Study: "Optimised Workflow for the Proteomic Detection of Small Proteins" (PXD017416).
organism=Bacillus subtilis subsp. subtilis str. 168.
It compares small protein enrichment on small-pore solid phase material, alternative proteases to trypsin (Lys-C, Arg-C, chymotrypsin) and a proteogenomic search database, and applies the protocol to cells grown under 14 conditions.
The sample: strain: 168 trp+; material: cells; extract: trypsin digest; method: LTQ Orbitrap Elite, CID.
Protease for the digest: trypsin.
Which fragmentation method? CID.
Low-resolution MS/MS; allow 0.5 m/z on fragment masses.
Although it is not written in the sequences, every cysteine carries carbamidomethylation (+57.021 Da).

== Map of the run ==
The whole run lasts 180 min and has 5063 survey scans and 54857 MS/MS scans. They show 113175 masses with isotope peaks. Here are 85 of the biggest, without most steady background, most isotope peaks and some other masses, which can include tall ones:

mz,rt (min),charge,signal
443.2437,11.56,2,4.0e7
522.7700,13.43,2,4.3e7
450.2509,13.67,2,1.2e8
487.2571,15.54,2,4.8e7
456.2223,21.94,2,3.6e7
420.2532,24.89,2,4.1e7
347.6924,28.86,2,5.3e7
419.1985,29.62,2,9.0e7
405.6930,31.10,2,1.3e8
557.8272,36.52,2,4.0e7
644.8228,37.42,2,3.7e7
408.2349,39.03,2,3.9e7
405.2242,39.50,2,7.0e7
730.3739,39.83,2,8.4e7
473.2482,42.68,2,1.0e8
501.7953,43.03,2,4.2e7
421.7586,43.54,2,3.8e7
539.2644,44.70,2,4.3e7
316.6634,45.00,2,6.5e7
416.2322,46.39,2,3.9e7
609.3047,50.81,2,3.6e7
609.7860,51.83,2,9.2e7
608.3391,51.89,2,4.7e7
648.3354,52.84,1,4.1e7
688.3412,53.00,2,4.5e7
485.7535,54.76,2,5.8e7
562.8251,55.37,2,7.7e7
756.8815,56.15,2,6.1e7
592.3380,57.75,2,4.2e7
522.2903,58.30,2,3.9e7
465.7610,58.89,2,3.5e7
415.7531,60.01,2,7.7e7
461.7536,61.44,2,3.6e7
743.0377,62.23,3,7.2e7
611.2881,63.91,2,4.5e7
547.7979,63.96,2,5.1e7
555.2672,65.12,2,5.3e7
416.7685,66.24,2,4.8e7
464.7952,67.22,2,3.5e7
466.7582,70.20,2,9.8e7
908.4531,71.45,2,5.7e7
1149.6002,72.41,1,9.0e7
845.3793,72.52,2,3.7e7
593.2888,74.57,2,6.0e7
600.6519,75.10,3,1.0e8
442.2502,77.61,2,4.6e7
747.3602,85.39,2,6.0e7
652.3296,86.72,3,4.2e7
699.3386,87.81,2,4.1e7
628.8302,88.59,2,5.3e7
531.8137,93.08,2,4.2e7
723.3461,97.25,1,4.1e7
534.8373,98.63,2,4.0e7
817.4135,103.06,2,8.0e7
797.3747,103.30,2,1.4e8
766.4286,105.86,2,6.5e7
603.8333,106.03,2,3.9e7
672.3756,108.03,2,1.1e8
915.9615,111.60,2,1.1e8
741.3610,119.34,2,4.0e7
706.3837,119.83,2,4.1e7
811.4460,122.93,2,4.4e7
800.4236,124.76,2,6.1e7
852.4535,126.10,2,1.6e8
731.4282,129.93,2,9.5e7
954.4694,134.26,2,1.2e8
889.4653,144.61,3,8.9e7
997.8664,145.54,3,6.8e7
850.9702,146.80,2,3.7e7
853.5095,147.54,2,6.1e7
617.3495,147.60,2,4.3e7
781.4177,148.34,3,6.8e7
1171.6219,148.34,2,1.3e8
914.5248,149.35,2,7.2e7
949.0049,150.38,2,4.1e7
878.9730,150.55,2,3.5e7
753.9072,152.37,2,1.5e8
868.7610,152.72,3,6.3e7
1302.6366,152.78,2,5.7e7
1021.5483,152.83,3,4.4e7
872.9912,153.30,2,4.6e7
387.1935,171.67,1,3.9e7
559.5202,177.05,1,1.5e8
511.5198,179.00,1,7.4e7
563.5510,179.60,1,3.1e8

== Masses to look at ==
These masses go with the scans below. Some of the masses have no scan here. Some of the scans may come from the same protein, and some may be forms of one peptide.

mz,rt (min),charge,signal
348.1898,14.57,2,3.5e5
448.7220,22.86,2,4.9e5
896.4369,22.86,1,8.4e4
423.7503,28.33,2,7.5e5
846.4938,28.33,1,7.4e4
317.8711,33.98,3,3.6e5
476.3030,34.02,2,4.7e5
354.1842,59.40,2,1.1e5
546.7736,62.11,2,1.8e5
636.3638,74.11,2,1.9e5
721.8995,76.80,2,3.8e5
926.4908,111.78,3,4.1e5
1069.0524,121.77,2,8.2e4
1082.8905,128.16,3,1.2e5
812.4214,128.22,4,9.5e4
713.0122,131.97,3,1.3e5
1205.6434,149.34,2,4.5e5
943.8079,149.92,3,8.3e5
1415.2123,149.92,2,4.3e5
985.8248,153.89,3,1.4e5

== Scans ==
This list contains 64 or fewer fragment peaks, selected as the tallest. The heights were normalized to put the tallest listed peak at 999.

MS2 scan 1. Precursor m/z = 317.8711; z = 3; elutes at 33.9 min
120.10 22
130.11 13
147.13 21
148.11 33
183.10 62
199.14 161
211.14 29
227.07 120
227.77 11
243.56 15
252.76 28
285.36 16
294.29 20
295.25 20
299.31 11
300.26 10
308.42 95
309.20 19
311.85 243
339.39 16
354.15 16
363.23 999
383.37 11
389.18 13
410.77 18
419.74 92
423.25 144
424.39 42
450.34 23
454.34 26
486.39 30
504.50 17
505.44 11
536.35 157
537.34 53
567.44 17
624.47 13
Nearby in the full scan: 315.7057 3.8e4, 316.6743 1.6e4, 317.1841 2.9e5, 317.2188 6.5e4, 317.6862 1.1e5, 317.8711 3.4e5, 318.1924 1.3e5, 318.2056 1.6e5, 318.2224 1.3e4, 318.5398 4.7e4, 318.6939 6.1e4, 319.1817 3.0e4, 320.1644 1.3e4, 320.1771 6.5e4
Ions assigned: 147.13 -> y1, 454.34 -> y4, 363.23 -> y7^2, 419.74 -> y8^2, 227.07 -> b2, 199.14 -> a2, 311.85 -> parent-18^3
Candidates:
  LITGIAHVK | 99%
From: Aspartokinase 1 (dapG, Q04795)

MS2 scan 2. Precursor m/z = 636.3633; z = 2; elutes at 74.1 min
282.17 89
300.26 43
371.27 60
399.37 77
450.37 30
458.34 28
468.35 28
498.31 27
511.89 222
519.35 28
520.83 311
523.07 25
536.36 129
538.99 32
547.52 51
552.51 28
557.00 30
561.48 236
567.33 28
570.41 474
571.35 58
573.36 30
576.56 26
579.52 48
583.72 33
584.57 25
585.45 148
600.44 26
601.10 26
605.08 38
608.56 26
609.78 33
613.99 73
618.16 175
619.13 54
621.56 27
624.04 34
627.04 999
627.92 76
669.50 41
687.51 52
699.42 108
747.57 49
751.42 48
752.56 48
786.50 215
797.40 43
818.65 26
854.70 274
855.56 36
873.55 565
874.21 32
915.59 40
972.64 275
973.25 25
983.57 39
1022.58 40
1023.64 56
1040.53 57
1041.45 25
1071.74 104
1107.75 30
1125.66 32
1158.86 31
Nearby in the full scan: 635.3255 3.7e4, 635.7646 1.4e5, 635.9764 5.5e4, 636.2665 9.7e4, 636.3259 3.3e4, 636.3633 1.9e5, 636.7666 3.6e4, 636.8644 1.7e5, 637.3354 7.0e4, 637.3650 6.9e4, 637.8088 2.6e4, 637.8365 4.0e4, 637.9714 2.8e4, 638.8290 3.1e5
Ions assigned: 585.45 -> y5, 699.42 -> y6, 786.50 -> y7, 873.55 -> y8, 972.64 -> y9, 1071.74 -> y10, 536.36 -> y10^2, 1158.86 -> y11, 300.26 -> b3, 399.37 -> b4, 573.36 -> b6, 687.51 -> b7, 1125.66 -> b11, 282.17 -> b3-18, 468.35 -> b5-18, 669.50 -> b7-18, 1107.75 -> b11-18, 371.27 -> a4, 458.34 -> a5, 627.04 -> parent-18^2
Candidates:
  ISVVSSNPDLLK | 99%
From: Aminopeptidase AmpS (ampS, P39762)

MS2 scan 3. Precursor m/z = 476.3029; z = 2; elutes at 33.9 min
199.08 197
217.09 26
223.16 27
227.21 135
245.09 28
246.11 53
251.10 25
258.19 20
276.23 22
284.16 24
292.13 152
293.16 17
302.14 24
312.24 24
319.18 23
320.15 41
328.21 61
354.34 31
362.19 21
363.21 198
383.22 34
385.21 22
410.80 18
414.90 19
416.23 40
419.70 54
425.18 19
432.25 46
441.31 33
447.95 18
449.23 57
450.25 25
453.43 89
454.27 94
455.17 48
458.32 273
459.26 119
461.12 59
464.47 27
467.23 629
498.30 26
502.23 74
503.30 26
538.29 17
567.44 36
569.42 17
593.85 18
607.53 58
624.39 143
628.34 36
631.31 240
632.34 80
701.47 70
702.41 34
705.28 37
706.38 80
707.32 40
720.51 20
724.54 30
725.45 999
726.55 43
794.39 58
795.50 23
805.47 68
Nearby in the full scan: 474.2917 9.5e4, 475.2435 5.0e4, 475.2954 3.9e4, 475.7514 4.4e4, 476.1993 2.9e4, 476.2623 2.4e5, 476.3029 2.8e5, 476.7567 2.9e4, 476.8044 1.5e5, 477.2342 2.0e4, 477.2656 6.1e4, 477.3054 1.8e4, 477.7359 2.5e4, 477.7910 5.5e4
The same neutral mass as scan 1, at another charge and at about the same time. Shared peaks include scan 1's b2, y4 and y7^2.
Ions assigned: 246.11 -> y2, 383.22 -> y3, 454.27 -> y4, 567.44 -> y5, 624.39 -> y6, 725.45 -> y7, 363.21 -> y7^2, 227.21 -> b2, 328.21 -> b3, 385.21 -> b4, 498.30 -> b5, 569.42 -> b6, 706.38 -> b7, 805.47 -> b8, 199.08 -> a2, 467.23 -> parent-18^2, 726.55 -> y7 13C
Candidates:
  LITGIAHVK | 99%
From: Aspartokinase 1 (dapG, Q04795)

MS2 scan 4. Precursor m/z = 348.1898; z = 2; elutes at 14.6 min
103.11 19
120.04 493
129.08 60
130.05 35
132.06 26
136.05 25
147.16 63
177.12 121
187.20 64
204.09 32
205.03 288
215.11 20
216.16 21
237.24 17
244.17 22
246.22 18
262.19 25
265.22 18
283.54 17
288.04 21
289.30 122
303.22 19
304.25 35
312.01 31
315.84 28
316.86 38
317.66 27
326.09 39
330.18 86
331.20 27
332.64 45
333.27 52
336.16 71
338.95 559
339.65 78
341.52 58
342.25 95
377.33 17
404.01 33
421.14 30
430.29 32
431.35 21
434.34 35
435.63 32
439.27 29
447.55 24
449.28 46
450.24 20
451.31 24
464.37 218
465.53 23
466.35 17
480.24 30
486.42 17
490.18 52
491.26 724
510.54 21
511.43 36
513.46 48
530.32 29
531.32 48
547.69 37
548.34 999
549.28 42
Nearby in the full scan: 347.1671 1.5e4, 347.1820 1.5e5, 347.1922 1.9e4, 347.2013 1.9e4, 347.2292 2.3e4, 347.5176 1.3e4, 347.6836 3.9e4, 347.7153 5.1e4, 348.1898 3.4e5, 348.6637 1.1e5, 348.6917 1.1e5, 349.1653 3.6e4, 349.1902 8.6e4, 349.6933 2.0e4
Ions assigned: 147.16 -> y1, 246.22 -> y2, 333.27 -> y3, 434.34 -> y4, 491.26 -> y5, 548.34 -> y6, 205.03 -> b2, 262.19 -> b3, 129.08 -> y1-18, 530.32 -> y6-18, 187.20 -> b2-18, 244.17 -> b3-18, 177.12 -> a2, 338.95 -> parent-18^2
Candidates:
  FGGTSVK | 99%
From: Aspartokinase 1 (dapG, Q04795)

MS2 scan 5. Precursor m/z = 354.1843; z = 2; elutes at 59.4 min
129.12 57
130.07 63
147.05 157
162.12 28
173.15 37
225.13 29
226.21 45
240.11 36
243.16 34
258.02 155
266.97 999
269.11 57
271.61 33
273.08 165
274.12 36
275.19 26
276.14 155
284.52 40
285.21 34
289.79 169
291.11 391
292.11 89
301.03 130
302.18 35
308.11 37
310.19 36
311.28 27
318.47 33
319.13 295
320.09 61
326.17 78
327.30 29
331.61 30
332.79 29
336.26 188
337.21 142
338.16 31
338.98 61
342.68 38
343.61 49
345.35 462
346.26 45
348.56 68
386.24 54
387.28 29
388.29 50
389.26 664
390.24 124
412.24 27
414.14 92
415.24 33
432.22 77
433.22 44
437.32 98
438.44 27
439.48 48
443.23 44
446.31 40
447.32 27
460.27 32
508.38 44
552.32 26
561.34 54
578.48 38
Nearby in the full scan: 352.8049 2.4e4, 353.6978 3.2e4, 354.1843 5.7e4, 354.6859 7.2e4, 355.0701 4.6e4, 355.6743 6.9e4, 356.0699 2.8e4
Ions assigned: nothing assigned
Candidates: no reliable match

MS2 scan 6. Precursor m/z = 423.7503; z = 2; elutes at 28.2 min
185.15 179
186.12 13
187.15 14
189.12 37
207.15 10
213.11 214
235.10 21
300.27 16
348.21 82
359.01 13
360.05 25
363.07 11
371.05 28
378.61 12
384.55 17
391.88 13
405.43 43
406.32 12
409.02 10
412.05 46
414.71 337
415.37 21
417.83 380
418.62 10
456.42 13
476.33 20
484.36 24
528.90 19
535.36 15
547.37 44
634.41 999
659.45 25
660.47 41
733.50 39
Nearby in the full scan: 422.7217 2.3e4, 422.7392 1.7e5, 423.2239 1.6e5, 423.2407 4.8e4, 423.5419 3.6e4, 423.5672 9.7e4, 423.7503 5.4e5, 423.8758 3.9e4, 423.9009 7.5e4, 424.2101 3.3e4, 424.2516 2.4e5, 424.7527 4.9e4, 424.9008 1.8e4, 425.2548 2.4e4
Ions assigned: 547.37 -> y5, 634.41 -> y6, 733.50 -> y7, 213.11 -> b2, 484.36 -> b5, 185.15 -> a2, 414.71 -> parent-18^2
Candidates:
  IVSALSEK | 99%
From: Aspartokinase 1 (dapG, Q04795)

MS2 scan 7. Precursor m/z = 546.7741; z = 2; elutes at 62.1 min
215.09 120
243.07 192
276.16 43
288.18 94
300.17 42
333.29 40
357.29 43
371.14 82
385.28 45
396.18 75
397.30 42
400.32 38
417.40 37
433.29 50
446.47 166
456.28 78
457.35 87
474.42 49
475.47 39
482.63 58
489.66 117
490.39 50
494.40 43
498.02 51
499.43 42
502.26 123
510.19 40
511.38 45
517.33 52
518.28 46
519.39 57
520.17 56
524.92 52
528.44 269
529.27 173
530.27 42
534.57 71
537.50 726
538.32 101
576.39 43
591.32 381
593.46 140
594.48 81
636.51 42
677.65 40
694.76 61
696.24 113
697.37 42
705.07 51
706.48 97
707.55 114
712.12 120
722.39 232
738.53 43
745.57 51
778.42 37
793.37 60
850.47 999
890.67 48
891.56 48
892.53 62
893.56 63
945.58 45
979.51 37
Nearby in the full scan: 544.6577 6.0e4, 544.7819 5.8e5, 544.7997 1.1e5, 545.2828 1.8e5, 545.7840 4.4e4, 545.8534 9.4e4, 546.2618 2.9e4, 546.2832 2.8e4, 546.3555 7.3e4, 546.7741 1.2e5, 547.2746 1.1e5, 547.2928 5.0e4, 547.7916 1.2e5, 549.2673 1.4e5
Ions assigned: 276.16 -> y2, 494.40 -> y4, 591.32 -> y5, 722.39 -> y6, 793.37 -> y7, 850.47 -> y8, 979.51 -> y9, 243.07 -> b2, 300.17 -> b3, 371.14 -> b4, 502.26 -> b5, 215.09 -> a2, 537.50 -> parent-18^2
Candidates:
  LEGAMPAFEK | 99%
From: Putative endonuclease MutS2 (mutSB, P94545)

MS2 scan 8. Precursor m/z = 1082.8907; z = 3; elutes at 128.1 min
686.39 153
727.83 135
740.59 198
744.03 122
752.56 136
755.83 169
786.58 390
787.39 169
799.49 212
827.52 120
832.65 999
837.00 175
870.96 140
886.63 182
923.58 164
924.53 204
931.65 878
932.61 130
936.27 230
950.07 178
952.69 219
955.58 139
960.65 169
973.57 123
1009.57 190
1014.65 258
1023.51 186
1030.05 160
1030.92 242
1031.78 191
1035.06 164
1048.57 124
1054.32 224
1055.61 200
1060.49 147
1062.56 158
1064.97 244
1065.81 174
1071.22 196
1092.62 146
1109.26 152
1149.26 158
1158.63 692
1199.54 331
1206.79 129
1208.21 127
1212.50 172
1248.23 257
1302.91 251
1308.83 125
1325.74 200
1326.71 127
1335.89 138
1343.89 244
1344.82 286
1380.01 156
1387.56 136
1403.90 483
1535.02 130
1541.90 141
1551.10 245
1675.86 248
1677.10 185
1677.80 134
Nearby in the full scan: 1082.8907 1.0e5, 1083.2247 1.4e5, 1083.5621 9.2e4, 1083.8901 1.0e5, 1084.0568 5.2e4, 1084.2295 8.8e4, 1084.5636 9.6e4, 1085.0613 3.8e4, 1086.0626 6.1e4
Ions assigned: 832.65 -> y8, 931.65 -> y9, 1302.91 -> y14, 786.58 -> y17^2, 837.00 -> y18^2, 952.69 -> y20^2, 799.49 -> b8, 1343.89 -> b14, 1675.86 -> b17, 1109.26 -> b24^2, 1158.63 -> b25^2, 1208.21 -> b26^2, 1335.89 -> b29^2, 1551.10 -> b33^2, 923.58 -> b10-18, 924.53 -> b10-17, 1055.61 -> b11-17, 1325.74 -> b14-18, 1199.54 -> b26-18^2, 1541.90 -> b33-18^2, 932.61 -> y9 13C
Candidates:
  AVATNEVNAAMGTICATPTAGSAGVVPGTLFAVK | 90%
From: Probable L-serine dehydratase, alpha chain (sdaAA, O34607)

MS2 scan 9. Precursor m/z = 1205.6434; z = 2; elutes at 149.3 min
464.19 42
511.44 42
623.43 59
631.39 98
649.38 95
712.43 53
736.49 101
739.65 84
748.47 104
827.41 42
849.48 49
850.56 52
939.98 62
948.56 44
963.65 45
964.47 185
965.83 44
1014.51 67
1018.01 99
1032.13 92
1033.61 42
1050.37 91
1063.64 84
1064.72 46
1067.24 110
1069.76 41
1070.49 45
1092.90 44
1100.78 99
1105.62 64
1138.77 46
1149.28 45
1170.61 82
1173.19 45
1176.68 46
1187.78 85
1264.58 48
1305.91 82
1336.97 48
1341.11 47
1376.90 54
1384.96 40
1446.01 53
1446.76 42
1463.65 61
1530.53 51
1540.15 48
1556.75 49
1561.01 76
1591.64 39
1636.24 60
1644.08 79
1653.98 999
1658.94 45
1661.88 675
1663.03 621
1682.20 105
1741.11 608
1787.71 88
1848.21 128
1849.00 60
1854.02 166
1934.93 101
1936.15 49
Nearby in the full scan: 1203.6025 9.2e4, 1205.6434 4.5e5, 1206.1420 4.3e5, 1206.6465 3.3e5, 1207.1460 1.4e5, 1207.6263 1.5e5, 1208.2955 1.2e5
Ions assigned: 850.56 -> y8, 963.65 -> y9, 1092.90 -> y10, 1556.75 -> y14, 1653.98 -> y15, 1741.11 -> y16, 1854.02 -> y17, 1105.62 -> y21^2, 1170.61 -> y22^2, 1070.49 -> b11, 1561.01 -> b15, 1176.68 -> y11-17, 739.65 -> b8-18
Candidates:
  AEIGSVLSPSEFTEISGLLYAVK | 90%
From: Putative endonuclease MutS2 (mutSB, P94545)

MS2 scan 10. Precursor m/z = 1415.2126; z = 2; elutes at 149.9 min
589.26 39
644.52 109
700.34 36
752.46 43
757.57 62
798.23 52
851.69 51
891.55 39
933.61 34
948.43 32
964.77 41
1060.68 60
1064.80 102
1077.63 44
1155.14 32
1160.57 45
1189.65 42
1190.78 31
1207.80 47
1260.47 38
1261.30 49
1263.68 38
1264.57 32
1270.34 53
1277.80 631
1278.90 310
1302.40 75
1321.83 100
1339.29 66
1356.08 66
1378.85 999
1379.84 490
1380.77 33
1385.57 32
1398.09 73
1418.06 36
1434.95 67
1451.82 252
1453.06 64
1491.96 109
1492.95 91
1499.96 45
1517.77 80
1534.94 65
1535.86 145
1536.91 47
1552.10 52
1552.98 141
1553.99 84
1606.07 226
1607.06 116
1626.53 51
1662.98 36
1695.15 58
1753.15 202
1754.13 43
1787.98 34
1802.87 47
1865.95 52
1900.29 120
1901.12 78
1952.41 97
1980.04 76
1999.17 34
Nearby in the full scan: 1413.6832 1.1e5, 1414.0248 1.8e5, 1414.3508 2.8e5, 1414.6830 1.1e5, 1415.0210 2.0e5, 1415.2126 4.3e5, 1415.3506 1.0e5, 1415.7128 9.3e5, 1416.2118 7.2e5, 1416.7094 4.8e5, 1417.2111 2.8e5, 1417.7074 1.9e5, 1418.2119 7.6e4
Ions assigned: 752.46 -> y7, 851.69 -> y8, 964.77 -> y9, 1277.80 -> y12, 1378.85 -> y13, 1491.96 -> y14, 1606.07 -> y15, 1753.15 -> y16, 1900.29 -> y17, 1077.63 -> b11, 1451.82 -> b14, 1552.98 -> b15, 1865.95 -> b18, 1060.68 -> b11-17, 1207.80 -> b12-17, 1321.83 -> b13-17, 1434.95 -> b14-17, 1534.94 -> b15-18, 1535.86 -> b15-17, 1278.90 -> y12 13C, 1379.84 -> y13 13C, 1492.95 -> y14 13C, 1536.91 -> b15-17 13C, 1553.99 -> b15 13C, 1607.06 -> y15 13C, 1754.13 -> y16 13C, 1901.12 -> y17 13C
Candidates:
  AMANAGISVDFFNITPSEIVYTVAGNK | 90%
From: Aspartokinase 1 (dapG, Q04795)

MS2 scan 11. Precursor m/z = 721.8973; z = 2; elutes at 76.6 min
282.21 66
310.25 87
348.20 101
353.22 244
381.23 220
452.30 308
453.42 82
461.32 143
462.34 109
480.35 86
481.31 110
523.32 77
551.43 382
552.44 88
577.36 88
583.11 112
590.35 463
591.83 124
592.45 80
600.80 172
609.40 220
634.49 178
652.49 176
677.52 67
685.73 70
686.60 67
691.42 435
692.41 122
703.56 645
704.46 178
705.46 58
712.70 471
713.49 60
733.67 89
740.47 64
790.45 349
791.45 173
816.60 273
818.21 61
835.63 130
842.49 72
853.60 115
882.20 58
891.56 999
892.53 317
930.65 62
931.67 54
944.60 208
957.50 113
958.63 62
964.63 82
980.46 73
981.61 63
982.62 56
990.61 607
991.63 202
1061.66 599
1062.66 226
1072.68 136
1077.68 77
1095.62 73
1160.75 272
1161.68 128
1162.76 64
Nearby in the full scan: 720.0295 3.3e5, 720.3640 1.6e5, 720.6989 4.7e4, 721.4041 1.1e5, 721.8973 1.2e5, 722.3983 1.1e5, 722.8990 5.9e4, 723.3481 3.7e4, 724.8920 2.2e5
Ions assigned: 348.20 -> y3, 461.32 -> y4, 590.35 -> y5, 703.56 -> y6, 816.60 -> y7, 944.60 -> y8, 1072.68 -> y9, 600.80 -> y10^2, 740.47 -> b6, 853.60 -> b7, 982.62 -> b8, 1095.62 -> b9, 353.22 -> b3-18, 481.31 -> b4-18, 609.40 -> b5-18, 964.63 -> b8-18, 1077.68 -> b9-18, 712.70 -> parent-18^2, 704.46 -> y6 13C
Candidates:
  ELQQQIIELNSK | 99%
From: Putative endonuclease MutS2 (mutSB, P94545)

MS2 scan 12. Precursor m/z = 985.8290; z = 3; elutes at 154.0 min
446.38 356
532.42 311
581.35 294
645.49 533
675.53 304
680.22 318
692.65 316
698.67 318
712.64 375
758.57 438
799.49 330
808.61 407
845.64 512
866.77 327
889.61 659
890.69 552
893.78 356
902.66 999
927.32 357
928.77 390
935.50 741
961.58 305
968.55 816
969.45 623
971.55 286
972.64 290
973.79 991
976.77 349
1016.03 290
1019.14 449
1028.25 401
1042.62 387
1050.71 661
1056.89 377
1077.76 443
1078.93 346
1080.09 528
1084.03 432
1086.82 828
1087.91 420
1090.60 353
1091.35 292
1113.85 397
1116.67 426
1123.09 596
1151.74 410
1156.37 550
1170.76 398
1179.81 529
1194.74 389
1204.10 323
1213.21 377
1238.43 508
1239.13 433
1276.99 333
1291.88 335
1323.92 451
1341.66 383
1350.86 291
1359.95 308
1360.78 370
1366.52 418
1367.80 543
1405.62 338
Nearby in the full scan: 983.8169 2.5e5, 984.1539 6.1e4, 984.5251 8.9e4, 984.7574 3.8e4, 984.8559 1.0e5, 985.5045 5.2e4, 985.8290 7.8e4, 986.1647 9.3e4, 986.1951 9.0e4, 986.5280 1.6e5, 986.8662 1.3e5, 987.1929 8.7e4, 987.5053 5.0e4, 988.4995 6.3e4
Ions assigned: 532.42 -> y5, 645.49 -> y6, 758.57 -> y7, 889.61 -> y8, 976.77 -> y9, 1077.76 -> y10, 1323.92 -> y12, 799.49 -> b7, 866.77 -> b16^2, 1156.37 -> b21^2, 1405.62 -> b26^2, 581.35 -> b5-18, 1078.93 -> y10 13C
Candidates:
  EQDLLLSCGETISSVVFTSMLLDNGVK | 90%
From: Aspartokinase 1 (dapG, Q04795)

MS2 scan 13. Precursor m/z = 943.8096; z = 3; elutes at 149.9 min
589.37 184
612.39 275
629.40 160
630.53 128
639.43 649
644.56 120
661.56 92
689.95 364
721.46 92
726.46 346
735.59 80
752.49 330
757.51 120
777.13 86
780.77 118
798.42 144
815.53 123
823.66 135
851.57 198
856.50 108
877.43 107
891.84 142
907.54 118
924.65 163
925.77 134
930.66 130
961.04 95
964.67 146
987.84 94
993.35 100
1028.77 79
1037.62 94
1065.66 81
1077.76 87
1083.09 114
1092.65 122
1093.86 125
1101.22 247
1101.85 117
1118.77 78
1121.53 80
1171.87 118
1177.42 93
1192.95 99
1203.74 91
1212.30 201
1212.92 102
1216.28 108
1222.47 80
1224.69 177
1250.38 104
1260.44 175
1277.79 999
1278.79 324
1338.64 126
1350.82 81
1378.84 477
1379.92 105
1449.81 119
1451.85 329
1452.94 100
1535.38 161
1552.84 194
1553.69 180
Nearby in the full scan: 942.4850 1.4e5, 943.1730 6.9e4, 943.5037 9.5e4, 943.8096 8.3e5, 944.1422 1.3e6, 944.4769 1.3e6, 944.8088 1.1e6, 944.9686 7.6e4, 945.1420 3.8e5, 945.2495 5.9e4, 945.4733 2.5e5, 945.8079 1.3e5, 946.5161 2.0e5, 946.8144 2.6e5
Same neutral mass as scan 10, in a different charge state and at about the same time. Shared peaks include scan 10's b14, b15, y7, y8, y9, y12 and y13.
Ions assigned: 589.37 -> y6, 752.49 -> y7, 851.57 -> y8, 964.67 -> y9, 1277.79 -> y12, 639.43 -> y12^2, 1378.84 -> y13, 689.95 -> y13^2, 1101.22 -> y20^2, 629.40 -> b7, 815.53 -> b9, 930.66 -> b10, 1224.69 -> b12, 1338.64 -> b13, 1451.85 -> b14, 726.46 -> b14^2, 1552.84 -> b15, 777.13 -> b15^2, 1171.87 -> b22^2, 735.59 -> y7-17, 612.39 -> b7-17, 924.65 -> b18-18^2, 1212.30 -> b23-18^2, 1452.94 -> b14 13C, 1553.69 -> b15 13C
Candidates:
  AMANAGISVDFFNITPSEIVYTVAGNK | 99%
From: Aspartokinase 1 (dapG, Q04795)

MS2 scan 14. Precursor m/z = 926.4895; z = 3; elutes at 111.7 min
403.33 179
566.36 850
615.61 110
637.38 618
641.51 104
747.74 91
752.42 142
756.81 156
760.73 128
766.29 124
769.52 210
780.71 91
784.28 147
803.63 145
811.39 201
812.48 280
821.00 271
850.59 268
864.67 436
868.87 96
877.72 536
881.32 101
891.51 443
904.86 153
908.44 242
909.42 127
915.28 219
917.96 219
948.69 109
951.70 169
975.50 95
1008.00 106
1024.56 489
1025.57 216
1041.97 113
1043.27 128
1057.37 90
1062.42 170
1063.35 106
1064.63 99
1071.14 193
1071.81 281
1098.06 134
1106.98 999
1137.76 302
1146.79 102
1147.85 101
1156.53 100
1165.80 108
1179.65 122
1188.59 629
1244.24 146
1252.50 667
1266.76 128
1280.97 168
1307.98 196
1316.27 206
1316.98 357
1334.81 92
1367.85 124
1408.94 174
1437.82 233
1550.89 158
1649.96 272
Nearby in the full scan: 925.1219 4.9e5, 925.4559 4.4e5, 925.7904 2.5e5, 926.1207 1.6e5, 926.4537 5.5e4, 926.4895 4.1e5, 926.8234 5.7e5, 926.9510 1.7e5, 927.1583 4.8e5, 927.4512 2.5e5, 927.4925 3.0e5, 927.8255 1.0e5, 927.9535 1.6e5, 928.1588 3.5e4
Ions assigned: 403.33 -> y4, 566.36 -> y5, 637.38 -> y6, 864.67 -> y8, 1024.56 -> y9, 1137.76 -> y10, 1266.76 -> y11, 1367.85 -> y12, 766.29 -> y13^2, 641.51 -> b6, 1146.79 -> b11, 821.00 -> b15^2, 877.72 -> b16^2, 1071.14 -> b19^2, 1106.98 -> b20^2, 1188.59 -> b21^2, 1252.50 -> b22^2, 1280.97 -> b23^2, 1316.27 -> b24^2, 615.61 -> b12-18^2, 756.81 -> b14^2 or y13-18^2, 948.69 -> b9 or b17-18^2, 1025.57 -> y9 13C
Candidates:
  VVENAKPLPVVTYTEICNLAYQGAK | 99%
From: Aspartokinase 1 (dapG, Q04795)

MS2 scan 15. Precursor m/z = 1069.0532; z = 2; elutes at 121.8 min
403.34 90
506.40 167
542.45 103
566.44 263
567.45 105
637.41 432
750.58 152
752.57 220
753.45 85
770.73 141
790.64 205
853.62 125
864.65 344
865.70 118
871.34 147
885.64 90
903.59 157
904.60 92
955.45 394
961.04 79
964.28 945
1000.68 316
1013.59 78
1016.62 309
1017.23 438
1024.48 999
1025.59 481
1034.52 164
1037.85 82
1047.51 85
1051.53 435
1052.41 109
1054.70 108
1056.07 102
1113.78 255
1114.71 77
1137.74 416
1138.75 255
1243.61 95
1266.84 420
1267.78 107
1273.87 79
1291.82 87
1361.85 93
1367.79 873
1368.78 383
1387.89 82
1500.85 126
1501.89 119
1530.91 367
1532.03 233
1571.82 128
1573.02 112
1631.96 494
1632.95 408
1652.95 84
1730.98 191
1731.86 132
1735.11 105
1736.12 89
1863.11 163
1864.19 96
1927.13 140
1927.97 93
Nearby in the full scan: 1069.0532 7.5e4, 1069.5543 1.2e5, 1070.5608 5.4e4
Compared with scan 14, this peptide measures about 640.35 Da lighter. Recurring here: scan 14's y4, y5, y6, y8, y9, y10, y11 and y12. Shifted by that mass: scan 14's b11 to 506.40 (b5 here).
Ions assigned: 403.34 -> y4, 566.44 -> y5, 637.41 -> y6, 750.58 -> y7, 864.65 -> y8, 1024.48 -> y9, 1137.74 -> y10, 1266.84 -> y11, 1367.79 -> y12, 1530.91 -> y13, 1631.96 -> y14, 1730.98 -> y15, 1927.13 -> y17, 964.28 -> y17^2, 506.40 -> b5, 770.73 -> b7, 1000.68 -> b9, 1113.78 -> b10, 1273.87 -> b11, 1387.89 -> b12, 1500.85 -> b13, 1571.82 -> b14, 1735.11 -> b15, 1863.11 -> b16, 752.57 -> b7-18, 853.62 -> b8-18, 567.45 -> y5 13C, 753.45 -> b7-18 13C, 865.70 -> y8 13C, 1025.59 -> y9 13C, 1114.71 -> b10 13C, 1138.75 -> y10 13C, 1267.78 -> y11 13C, 1368.78 -> y12 13C, 1501.89 -> b13 13C, 1532.03 -> y13 13C, 1632.95 -> y14 13C, 1731.86 -> y15 13C, 1736.12 -> b15 13C, 1864.19 -> b16 13C, 1927.97 -> y17 13C
Candidates:
  PLPVVTYTEICNLAYQGAK | 99%
From: Aspartokinase 1 (dapG, Q04795)

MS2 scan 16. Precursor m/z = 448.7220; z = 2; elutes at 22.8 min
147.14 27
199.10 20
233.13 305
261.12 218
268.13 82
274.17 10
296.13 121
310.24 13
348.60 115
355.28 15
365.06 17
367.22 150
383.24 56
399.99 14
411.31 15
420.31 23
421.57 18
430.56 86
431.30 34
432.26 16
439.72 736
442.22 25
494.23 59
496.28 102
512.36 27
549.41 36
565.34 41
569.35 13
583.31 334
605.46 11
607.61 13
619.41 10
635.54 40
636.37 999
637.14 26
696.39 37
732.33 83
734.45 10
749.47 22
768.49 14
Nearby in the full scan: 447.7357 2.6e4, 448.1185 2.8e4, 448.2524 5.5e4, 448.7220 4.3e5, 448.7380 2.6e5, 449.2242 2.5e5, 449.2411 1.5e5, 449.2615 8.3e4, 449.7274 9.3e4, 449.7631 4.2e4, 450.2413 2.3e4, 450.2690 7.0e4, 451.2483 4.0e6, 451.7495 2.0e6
Ions assigned: 147.14 -> y1, 310.24 -> y2, 367.22 -> y3, 496.28 -> y4, 583.31 -> y5, 696.39 -> y6, 348.60 -> y6^2, 565.34 -> y5-18, 749.47 -> y7-18, 296.13 -> b3-18, 383.24 -> b4-18, 512.36 -> b5-18, 732.33 -> b7-18, 439.72 -> parent-18^2
Candidates:
  EAISEGYK | 98%
From: Aspartokinase 1 (dapG, Q04795)

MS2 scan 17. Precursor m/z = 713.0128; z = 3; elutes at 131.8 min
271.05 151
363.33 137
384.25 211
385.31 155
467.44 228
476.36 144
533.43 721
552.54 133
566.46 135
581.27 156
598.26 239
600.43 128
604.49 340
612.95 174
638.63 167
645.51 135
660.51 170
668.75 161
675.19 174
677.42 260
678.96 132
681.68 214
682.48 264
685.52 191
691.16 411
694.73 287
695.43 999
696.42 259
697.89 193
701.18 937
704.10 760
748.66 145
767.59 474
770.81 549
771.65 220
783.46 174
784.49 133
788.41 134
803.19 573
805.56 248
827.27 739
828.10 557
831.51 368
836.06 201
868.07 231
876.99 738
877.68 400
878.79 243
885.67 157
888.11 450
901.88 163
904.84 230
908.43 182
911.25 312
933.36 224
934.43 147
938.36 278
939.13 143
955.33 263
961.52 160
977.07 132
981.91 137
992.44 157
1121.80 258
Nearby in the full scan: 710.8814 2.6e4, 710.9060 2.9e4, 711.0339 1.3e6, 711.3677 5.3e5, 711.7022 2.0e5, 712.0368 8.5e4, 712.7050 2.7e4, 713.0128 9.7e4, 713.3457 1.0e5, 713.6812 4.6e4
Ions assigned: 363.33 -> y3, 476.36 -> y4, 533.43 -> y5, 604.49 -> y6, 788.41 -> y8, 645.51 -> y13^2, 911.25 -> y19^2, 961.52 -> b10, 552.54 -> b12^2, 767.59 -> b16^2, 831.51 -> b18^2, 888.11 -> b19^2, 938.36 -> b20^2, 981.91 -> b21^2, 803.19 -> b17^2 or y16^2
Candidates:
  NAMGASNAMIAADMALAGITSR | 90%
From: Probable L-serine dehydratase, alpha chain (sdaAA, O34607)

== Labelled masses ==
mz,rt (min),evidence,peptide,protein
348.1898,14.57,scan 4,FGGTSVK,dapG
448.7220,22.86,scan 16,EAISEGYK,dapG
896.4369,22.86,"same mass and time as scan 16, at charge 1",EAISEGYK,dapG
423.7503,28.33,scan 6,IVSALSEK,dapG
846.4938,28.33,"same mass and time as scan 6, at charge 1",IVSALSEK,dapG
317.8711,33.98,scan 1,LITGIAHVK,dapG
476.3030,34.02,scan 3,LITGIAHVK,dapG
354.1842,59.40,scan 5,unknown,-
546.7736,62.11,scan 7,LEGAMPAFEK,mutSB
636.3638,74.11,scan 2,ISVVSSNPDLLK,ampS
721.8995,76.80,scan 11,ELQQQIIELNSK,mutSB
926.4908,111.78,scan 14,VVENAKPLPVVTYTEICNLAYQGAK,dapG
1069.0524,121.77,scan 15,PLPVVTYTEICNLAYQGAK,dapG
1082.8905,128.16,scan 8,AVATNEVNAAMGTICATPTAGSAGVVPGTLFAVK,sdaAA
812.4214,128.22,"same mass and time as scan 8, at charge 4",AVATNEVNAAMGTICATPTAGSAGVVPGTLFAVK,sdaAA
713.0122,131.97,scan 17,NAMGASNAMIAADMALAGITSR,sdaAA
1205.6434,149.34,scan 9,AEIGSVLSPSEFTEISGLLYAVK,mutSB
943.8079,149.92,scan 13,AMANAGISVDFFNITPSEIVYTVAGNK,dapG
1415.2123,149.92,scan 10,AMANAGISVDFFNITPSEIVYTVAGNK,dapG
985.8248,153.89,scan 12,EQDLLLSCGETISSVVFTSMLLDNGVK,dapG

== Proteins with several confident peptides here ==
- Scans 1, 3, 4, 6, 10, 12, 13, 14, 15 and 16: 8 peptides of Aspartokinase 1 (dapG, Q04795). These scans cover residues 8-14, 28-35, 70-96, 190-214, 261-269, 292-318 and 359-366 of its 404 residues.
- Scans 7, 9 and 11: 3 peptides of Putative endonuclease MutS2 (mutSB, P94545). These scans cover residues 78-100, 553-564 and 616-625 of its 785 residues.
- Scans 8 and 17: 2 peptides of Probable L-serine dehydratase, alpha chain (sdaAA, O34607). These scans cover residues 96-129 and 223-244 of its 300 residues.